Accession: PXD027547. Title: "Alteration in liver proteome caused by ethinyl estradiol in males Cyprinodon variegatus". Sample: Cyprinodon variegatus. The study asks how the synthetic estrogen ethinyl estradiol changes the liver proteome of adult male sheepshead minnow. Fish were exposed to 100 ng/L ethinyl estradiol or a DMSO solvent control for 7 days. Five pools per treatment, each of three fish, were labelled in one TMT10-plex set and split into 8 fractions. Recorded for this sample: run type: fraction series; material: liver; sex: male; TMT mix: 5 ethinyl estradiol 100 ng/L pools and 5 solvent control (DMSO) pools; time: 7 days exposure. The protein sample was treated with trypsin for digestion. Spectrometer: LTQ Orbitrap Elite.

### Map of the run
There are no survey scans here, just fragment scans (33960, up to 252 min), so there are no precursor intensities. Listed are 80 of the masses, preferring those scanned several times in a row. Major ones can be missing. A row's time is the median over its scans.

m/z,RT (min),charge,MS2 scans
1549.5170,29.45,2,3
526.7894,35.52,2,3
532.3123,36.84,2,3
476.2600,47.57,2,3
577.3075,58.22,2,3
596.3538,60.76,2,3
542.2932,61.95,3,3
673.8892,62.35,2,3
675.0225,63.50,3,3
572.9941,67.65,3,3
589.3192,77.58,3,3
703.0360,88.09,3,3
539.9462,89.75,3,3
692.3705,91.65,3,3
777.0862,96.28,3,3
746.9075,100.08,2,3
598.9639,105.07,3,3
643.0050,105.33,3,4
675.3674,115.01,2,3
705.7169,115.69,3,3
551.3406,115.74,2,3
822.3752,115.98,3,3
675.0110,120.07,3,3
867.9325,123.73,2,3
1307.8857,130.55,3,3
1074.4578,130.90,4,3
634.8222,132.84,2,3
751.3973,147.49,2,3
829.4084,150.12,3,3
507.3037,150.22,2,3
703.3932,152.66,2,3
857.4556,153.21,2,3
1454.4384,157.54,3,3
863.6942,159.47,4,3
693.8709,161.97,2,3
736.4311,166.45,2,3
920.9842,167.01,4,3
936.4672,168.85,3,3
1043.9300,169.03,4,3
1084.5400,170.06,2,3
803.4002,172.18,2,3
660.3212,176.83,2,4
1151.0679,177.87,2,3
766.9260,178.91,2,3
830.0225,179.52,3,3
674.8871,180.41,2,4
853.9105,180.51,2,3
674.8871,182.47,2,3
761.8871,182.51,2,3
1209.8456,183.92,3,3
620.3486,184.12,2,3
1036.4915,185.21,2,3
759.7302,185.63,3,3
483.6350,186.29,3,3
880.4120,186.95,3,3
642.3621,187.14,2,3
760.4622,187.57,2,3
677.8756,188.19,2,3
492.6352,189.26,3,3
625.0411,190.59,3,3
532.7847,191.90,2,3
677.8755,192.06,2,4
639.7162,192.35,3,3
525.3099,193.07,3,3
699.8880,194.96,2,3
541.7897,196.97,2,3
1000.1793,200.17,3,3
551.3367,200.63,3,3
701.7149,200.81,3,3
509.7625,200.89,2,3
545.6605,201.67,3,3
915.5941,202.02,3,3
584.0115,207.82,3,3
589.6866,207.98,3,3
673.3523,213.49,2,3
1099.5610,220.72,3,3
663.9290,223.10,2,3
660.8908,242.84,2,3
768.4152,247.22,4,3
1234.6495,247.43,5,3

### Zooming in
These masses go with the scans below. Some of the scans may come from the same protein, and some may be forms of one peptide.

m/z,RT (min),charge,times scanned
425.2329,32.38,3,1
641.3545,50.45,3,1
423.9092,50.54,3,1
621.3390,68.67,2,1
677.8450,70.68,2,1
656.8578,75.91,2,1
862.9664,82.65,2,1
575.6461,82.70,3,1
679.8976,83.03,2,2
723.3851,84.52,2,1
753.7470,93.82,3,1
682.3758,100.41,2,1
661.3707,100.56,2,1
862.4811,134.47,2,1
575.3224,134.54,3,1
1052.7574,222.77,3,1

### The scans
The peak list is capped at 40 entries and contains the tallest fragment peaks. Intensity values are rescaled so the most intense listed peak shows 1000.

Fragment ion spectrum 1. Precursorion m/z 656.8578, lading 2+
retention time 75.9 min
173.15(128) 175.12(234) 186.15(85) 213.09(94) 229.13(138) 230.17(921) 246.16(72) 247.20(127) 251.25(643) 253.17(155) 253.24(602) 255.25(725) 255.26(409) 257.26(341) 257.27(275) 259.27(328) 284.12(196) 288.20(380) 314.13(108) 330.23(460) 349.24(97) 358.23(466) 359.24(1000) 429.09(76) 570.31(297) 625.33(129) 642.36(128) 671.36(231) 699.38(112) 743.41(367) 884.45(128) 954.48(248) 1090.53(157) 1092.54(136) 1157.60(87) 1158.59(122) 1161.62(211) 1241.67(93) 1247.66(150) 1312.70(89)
Rank 1: (+229.16)-QPDTPADLRA
Certainty: 0.99
Source protein: Maleylacetoacetate isomerase (A0A3Q2EJS9)
Annotation: {"246.16": "y2", "359.24": "y3", "642.36": "y6", "743.41": "y7", "358.23": "b1", "570.31": "b3", "671.36": "b4", "954.48": "b7", "229.13": "y2-NH3", "625.33": "y6-NH3", "330.23": "a1", "1312.70": "p", "284.12": "PAD internal", "314.13": "PDT internal", "230.17": "whole tag"}

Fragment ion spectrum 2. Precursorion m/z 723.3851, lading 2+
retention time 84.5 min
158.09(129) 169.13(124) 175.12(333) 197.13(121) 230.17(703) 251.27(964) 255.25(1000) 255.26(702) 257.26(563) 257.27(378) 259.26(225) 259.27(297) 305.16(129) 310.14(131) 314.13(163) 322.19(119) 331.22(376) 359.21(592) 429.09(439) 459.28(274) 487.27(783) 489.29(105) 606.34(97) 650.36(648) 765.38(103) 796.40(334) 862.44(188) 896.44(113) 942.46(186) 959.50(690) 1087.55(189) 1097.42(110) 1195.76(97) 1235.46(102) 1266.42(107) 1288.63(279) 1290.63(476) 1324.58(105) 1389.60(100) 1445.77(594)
Rank 1: (+229.16)-EQPPDTVQFR
Certainty: 0.99
Source protein: Large ribosomal subunit protein uL23m (A0A3Q2DNE7)
Annotation: {"175.12": "y1", "322.19": "y2", "650.36": "y5", "765.38": "y6", "862.44": "y7", "959.50": "y8", "1087.55": "y9", "359.21": "b1", "487.27": "b2", "796.40": "b5", "158.09": "y1-NH3", "305.16": "y2-NH3", "942.46": "y8-NH3", "331.22": "a1", "459.28": "a2", "1445.77": "p", "310.14": "PPD internal", "314.13": "PDT internal", "230.17": "whole tag"}

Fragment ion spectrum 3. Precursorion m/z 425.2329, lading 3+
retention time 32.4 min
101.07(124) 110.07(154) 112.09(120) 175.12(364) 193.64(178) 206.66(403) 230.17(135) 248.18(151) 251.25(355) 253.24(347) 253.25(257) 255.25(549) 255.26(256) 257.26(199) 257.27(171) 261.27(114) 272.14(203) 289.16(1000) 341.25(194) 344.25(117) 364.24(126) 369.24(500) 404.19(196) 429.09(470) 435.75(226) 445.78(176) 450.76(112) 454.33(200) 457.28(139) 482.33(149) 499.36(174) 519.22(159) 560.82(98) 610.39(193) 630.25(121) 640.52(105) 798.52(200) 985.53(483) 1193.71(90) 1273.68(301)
Rank 1: (+229.16)-RLQQDDNR
Certainty: 0.99
Source protein: Alpha-mannosidase (A0A3Q2G7D0)
Annotation: {"175.12": "y1", "289.16": "y2", "404.19": "y3", "519.22": "y4", "193.64": "b1++", "499.36": "b2", "435.75": "b5++", "985.53": "b6", "272.14": "y2-NH3", "630.25": "y5-NH3", "482.33": "b2-NH3", "610.39": "b3-NH3", "1273.68": "p", "101.07": "Imm-Q", "112.09": "Imm-R-NH3", "230.17": "whole tag"}

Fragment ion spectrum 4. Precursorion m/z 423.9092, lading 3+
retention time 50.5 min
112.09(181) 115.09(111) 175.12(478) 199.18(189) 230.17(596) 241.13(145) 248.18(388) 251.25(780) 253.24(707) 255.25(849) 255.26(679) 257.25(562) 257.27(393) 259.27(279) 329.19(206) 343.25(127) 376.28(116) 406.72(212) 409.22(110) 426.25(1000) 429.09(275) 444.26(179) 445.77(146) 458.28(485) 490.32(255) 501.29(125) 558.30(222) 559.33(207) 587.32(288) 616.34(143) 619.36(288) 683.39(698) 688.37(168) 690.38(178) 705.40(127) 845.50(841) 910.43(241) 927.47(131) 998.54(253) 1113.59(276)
Rank 1: (+229.16)-IDETRPGPR
Certainty: 0.99
Source protein: Maleylacetoacetate isomerase (A0A3Q2EJS9)
Annotation: {"175.12": "y1", "329.19": "y3", "426.25": "y4", "683.39": "y6", "406.72": "y7++", "927.47": "y8", "343.25": "b1", "458.28": "b2", "587.32": "b3", "688.37": "b4", "998.54": "b7", "409.22": "y4-NH3", "910.43": "y8-NH3", "559.33": "a3", "112.09": "Imm-R-NH3", "230.17": "whole tag"}

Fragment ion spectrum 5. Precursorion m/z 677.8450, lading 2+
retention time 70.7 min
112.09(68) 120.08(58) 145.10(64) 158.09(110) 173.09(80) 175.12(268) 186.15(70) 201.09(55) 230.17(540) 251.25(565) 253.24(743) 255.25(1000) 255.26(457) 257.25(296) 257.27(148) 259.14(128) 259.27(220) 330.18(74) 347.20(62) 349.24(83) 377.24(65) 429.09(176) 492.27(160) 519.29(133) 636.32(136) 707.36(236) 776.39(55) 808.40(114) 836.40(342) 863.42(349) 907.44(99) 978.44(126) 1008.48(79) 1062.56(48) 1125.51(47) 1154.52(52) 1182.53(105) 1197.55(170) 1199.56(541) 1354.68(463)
Rank 1: (+229.16)-FDSGAEATATR
Certainty: 0.99
Source protein: alpha-1,2-Mannosidase (A0A3Q2GN43)
Annotation: {"175.12": "y1", "347.20": "y3", "519.29": "y5", "776.39": "y8", "863.42": "y9", "978.44": "y10", "377.24": "b1", "492.27": "b2", "636.32": "b4", "707.36": "b5", "836.40": "b6", "907.44": "b7", "1008.48": "b8", "158.09": "y1-NH3", "259.14": "y2-NH3", "330.18": "y3-NH3", "349.24": "a1", "808.40": "a6", "1354.68": "p", "112.09": "Imm-R-NH3", "120.08": "Imm-F", "230.17": "whole tag"}

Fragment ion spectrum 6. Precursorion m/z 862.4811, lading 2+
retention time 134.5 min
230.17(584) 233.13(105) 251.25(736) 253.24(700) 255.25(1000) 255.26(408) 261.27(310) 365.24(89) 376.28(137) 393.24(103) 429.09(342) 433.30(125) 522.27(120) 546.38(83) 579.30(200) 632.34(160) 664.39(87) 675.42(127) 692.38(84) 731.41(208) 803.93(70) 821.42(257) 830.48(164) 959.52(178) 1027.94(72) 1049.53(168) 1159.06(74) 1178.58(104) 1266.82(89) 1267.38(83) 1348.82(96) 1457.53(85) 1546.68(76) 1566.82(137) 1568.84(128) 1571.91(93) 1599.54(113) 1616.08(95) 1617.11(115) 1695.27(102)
Rank 1: (+229.16)-YEGLEIDELGK(+229.16)
Certainty: 0.99
Source protein: Phosphatidylethanolamine binding protein 1 (A0A3Q2D9X0)
Annotation: {"376.28": "y1", "433.30": "y2", "546.38": "y3", "675.42": "y4", "393.24": "b1", "522.27": "b2", "579.30": "b3", "692.38": "b4", "821.42": "b5", "1178.58": "b8", "365.24": "a1", "664.39": "a4", "230.17": "whole tag"}

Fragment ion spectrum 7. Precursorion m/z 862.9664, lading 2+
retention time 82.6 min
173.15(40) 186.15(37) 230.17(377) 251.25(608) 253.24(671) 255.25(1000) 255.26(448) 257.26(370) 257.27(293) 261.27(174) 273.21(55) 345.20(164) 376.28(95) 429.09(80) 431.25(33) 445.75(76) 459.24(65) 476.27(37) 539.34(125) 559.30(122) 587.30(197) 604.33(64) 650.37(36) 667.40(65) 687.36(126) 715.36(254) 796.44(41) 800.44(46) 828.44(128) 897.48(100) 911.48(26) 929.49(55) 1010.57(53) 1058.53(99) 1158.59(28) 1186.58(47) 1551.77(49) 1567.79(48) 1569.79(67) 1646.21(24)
Rank 1: (+229.16)-DGGQQLTEQYK(+229.16)
Certainty: 0.99
Source protein: Maleylacetoacetate isomerase (A0A3Q2EJS9)
Annotation: {"376.28": "y1", "539.34": "y2", "667.40": "y3", "796.44": "y4", "897.48": "y5", "1010.57": "y6", "345.20": "b1", "459.24": "b3", "587.30": "b4", "715.36": "b5", "828.44": "b6", "929.49": "b7", "1058.53": "b8", "1186.58": "b9", "650.37": "y3-NH3", "911.48": "b7-H2O", "431.25": "a3", "559.30": "a4", "687.36": "a5", "800.44": "a6", "1158.59": "a9", "230.17": "whole tag"}

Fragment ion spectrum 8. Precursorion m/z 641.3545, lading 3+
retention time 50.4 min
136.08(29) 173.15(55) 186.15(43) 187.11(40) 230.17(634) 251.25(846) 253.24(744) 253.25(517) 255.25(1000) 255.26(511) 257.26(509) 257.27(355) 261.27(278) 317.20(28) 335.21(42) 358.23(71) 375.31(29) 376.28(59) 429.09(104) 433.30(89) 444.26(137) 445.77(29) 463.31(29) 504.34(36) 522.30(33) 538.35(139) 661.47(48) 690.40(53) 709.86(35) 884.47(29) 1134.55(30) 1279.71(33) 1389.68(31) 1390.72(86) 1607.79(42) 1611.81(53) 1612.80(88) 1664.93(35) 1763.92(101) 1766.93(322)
Rank 1: (+229.16)-GSGK(+229.16)GEEEGEAGK(+229.16)
Certainty: 0.90
Source protein: Methenyltetrahydrofolate synthase domain-containing protein (A0A3Q2DEF2)
Annotation: {"376.28": "y1", "433.30": "y2", "504.34": "y3", "690.40": "y5", "1134.55": "y9", "709.86": "b10++", "230.17": "whole tag"}

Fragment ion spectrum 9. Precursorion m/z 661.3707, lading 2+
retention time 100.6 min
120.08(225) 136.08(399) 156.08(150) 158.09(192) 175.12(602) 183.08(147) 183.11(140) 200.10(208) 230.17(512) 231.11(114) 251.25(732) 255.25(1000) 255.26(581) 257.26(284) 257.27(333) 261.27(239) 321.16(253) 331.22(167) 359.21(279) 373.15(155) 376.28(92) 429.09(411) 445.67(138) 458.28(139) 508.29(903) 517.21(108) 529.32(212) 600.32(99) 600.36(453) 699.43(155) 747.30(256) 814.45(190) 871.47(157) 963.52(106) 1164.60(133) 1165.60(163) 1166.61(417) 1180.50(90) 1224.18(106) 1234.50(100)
Rank 1: (+229.16)-EVAAVDGLYR
Certainty: 0.99
Source protein: ER membrane protein complex subunit 10 (A0A3Q2D4M8)
Annotation: {"175.12": "y1", "508.29": "y4", "963.52": "y9", "359.21": "b1", "458.28": "b2", "529.32": "b3", "600.36": "b4", "699.43": "b5", "814.45": "b6", "871.47": "b7", "158.09": "y1-NH3", "321.16": "y2-NH3", "331.22": "a1", "136.08": "Imm-Y", "230.17": "whole tag"}

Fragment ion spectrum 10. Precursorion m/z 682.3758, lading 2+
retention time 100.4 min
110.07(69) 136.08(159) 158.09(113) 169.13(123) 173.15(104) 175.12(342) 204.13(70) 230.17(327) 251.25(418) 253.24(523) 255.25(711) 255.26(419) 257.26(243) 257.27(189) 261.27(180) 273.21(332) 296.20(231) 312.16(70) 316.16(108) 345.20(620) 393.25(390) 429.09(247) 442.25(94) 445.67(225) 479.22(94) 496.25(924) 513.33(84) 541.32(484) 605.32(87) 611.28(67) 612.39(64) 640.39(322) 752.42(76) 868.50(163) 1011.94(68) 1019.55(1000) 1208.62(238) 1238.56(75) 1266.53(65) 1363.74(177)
Rank 1: (+229.16)-DPVVIDYGTR
Certainty: 0.99
Source protein: Alpha-mannosidase (A0A3Q2G7D0)
Annotation: {"175.12": "y1", "496.25": "y4", "611.28": "y5", "1019.55": "y9", "345.20": "b1", "442.25": "b2", "541.32": "b3", "640.39": "b4", "868.50": "b6", "158.09": "y1-NH3", "316.16": "y3-NH3", "479.22": "y4-NH3", "513.33": "a3", "612.39": "a4", "1363.74": "p", "296.20": "PVV internal", "136.08": "Imm-Y", "230.17": "whole tag"}

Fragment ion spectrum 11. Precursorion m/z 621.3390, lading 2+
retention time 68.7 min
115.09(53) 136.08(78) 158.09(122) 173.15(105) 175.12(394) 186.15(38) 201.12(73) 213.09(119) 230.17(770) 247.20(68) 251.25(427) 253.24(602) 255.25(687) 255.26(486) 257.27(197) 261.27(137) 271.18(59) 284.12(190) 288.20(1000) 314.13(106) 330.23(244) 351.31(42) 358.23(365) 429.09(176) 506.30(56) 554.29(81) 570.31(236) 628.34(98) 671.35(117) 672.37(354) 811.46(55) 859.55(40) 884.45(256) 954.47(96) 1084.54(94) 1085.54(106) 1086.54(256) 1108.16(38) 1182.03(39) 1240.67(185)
Compared with scan 1, the neutral mass is about 71.04 Da lighter. Recurring here: that scan's b1, b3, b4 and b7. Moved by the same mass: that scan's y2 to 175.12 (y1 here), y3 to 288.20 (y2 here), y7 to 672.37 (y6 here).
Rank 1: (+229.16)-QPDTPADLR
Certainty: 0.99
Source protein: Maleylacetoacetate isomerase (A0A3Q2EJS9)
Annotation: {"175.12": "y1", "288.20": "y2", "672.37": "y6", "884.45": "y8", "358.23": "b1", "570.31": "b3", "671.35": "b4", "954.47": "b7", "158.09": "y1-NH3", "271.18": "y2-NH3", "554.29": "y5-NH3", "330.23": "a1", "284.12": "PAD internal", "314.13": "PDT internal", "230.17": "whole tag"}

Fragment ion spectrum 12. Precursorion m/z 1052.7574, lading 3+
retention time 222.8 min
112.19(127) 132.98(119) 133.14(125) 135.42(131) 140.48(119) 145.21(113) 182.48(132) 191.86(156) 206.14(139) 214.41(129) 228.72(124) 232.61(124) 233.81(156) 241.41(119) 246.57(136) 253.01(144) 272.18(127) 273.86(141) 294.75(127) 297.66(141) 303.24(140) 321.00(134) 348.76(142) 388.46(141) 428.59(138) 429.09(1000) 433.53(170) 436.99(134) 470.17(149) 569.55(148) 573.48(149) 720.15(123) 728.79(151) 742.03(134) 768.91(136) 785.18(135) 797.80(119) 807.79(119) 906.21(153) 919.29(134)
Rank 1: no confident match

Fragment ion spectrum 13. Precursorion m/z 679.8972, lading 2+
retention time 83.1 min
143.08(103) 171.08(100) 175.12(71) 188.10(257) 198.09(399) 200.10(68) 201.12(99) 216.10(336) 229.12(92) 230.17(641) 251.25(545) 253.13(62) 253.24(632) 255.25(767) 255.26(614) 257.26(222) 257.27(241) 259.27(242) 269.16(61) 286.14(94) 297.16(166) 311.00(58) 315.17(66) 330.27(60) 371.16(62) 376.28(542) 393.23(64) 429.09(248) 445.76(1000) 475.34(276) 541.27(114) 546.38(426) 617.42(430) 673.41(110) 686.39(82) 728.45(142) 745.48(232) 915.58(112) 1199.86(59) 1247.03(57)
Rank 1: NTVEGIQAAVK(+229.16)
Certainty: 0.99
Source protein: Vinculin (A0A3Q2EI91)
Annotation: {"376.28": "y1", "475.34": "y2", "546.38": "y3", "617.42": "y4", "745.48": "y5", "915.58": "y7", "216.10": "b2", "315.17": "b3", "728.45": "y5-NH3", "198.09": "b2-H2O", "297.16": "b3-H2O", "188.10": "a2", "286.14": "VEG internal", "230.17": "whole tag"}

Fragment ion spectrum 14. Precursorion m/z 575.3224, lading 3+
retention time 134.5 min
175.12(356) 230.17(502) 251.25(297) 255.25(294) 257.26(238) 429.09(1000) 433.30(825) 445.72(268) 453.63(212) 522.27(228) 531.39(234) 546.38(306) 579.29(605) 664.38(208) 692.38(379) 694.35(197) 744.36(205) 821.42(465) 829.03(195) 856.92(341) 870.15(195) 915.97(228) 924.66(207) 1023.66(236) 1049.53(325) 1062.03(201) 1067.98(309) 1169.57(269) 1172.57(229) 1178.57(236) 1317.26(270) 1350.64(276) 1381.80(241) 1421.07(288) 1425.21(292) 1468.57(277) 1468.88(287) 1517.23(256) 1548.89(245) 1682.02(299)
Same neutral mass as scan 6, in a different charge state and at about the same time. Recurring here: scan 6's b2, b3, b4, b5, b8, y2 and y3.
Rank 1: (+229.16)-YEGLEIDELGK(+229.16)
Certainty: 0.99
Source protein: Phosphatidylethanolamine binding protein 1 (A0A3Q2D9X0)
Annotation: {"433.30": "y2", "546.38": "y3", "522.27": "b2", "579.29": "b3", "692.38": "b4", "821.42": "b5", "1049.53": "b7", "1178.57": "b8", "664.38": "a4", "230.17": "whole tag"}

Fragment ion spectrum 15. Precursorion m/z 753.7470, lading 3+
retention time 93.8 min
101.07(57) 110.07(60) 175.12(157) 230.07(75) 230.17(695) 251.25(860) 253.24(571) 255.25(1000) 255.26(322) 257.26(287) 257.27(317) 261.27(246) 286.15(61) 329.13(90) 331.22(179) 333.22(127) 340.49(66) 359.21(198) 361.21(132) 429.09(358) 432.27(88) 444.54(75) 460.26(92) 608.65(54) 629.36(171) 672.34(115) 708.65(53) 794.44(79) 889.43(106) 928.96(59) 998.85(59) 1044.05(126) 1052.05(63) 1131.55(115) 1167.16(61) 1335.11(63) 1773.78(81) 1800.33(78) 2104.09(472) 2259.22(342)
Rank 1: (+229.16)-ETPDK(+229.16)VELSQEELQR
Certainty: 0.99
Source protein: Periodic tryptophan protein 1 homolog (A0A3Q2E8Q1)
Annotation: {"175.12": "y1", "1131.55": "y9", "794.44": "y11++", "359.21": "b1", "460.26": "b2", "672.34": "b4", "629.36": "b7++", "286.15": "y2-NH3", "331.22": "a1", "432.27": "a2", "2259.22": "p", "101.07": "Imm-Q", "230.17": "whole tag"}

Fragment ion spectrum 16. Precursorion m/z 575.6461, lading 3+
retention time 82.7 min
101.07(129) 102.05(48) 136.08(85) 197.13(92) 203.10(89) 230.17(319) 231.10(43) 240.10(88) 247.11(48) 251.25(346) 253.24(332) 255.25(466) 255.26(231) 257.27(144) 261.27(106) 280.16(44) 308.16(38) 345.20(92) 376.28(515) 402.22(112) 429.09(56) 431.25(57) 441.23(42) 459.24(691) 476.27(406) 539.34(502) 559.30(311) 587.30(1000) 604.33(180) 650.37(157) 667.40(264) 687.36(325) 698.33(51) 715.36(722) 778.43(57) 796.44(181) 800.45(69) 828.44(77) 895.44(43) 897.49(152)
The same neutral mass as scan 7, at another charge and at about the same time. The peaks in common include that scan's b4, b5, b6, y1, y2, y3, y4 and y5.
Rank 1: (+229.16)-DGGQQLTEQYK(+229.16)
Certainty: 0.99
Source protein: Maleylacetoacetate isomerase (A0A3Q2EJS9)
Annotation: {"376.28": "y1", "539.34": "y2", "667.40": "y3", "796.44": "y4", "897.49": "y5", "345.20": "b1", "402.22": "b2", "459.24": "b3", "587.30": "b4", "715.36": "b5", "828.44": "b6", "650.37": "y3-NH3", "778.43": "y4-H2O", "441.23": "b3-H2O", "698.33": "b5-NH3", "431.25": "a3", "559.30": "a4", "687.36": "a5", "800.45": "a6", "203.10": "TE-CO internal", "231.10": "TE internal", "101.07": "Imm-Q", "102.05": "Imm-E", "136.08": "Imm-Y", "230.17": "whole tag"}

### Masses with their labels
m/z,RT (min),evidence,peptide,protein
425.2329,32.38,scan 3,(+229.16)-RLQQDDNR,Alpha-mannosidase (A0A3Q2G7D0)
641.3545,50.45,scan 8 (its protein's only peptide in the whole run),(+229.16)-GSGK(+229.16)GEEEGEAGK(+229.16),Methenyltetrahydrofolate synthase domain-containing protein (A0A3Q2DEF2) (rests on one peptide)
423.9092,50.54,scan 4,(+229.16)-IDETRPGPR,Maleylacetoacetate isomerase (A0A3Q2EJS9)
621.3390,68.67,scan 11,(+229.16)-QPDTPADLR,Maleylacetoacetate isomerase (A0A3Q2EJS9)
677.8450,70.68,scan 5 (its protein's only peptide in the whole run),(+229.16)-FDSGAEATATR,"alpha-1,2-Mannosidase (A0A3Q2GN43) (rests on one peptide)"
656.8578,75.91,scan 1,(+229.16)-QPDTPADLRA,Maleylacetoacetate isomerase (A0A3Q2EJS9)
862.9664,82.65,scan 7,(+229.16)-DGGQQLTEQYK(+229.16),Maleylacetoacetate isomerase (A0A3Q2EJS9)
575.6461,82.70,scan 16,(+229.16)-DGGQQLTEQYK(+229.16),Maleylacetoacetate isomerase (A0A3Q2EJS9)
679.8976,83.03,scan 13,NTVEGIQAAVK(+229.16),Vinculin (A0A3Q2EI91)
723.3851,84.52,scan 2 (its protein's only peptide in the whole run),(+229.16)-EQPPDTVQFR,Large ribosomal subunit protein uL23m (A0A3Q2DNE7) (rests on one peptide)
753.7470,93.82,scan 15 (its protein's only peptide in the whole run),(+229.16)-ETPDK(+229.16)VELSQEELQR,Periodic tryptophan protein 1 homolog (A0A3Q2E8Q1) (rests on one peptide)
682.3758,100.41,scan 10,(+229.16)-DPVVIDYGTR,Alpha-mannosidase (A0A3Q2G7D0)
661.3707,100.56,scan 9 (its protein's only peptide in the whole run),(+229.16)-EVAAVDGLYR,ER membrane protein complex subunit 10 (A0A3Q2D4M8) (rests on one peptide)
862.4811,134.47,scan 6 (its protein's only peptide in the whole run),(+229.16)-YEGLEIDELGK(+229.16),Phosphatidylethanolamine binding protein 1 (A0A3Q2D9X0) (rests on one peptide)
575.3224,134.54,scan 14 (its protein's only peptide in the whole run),(+229.16)-YEGLEIDELGK(+229.16),Phosphatidylethanolamine binding protein 1 (A0A3Q2D9X0) (rests on one peptide)
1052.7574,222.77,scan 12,unknown,-

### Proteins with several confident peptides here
- Scans 1, 4, 7, 11 and 16: 4 peptides of Maleylacetoacetate isomerase (A0A3Q2EJS9). These scans cover residues 42-52, 80-88 and 207-216 of its 216 residues.
- Scans 3 and 10: 2 peptides of Alpha-mannosidase (A0A3Q2G7D0). These scans cover residues 565-574 and 947-954 of its 1101 residues.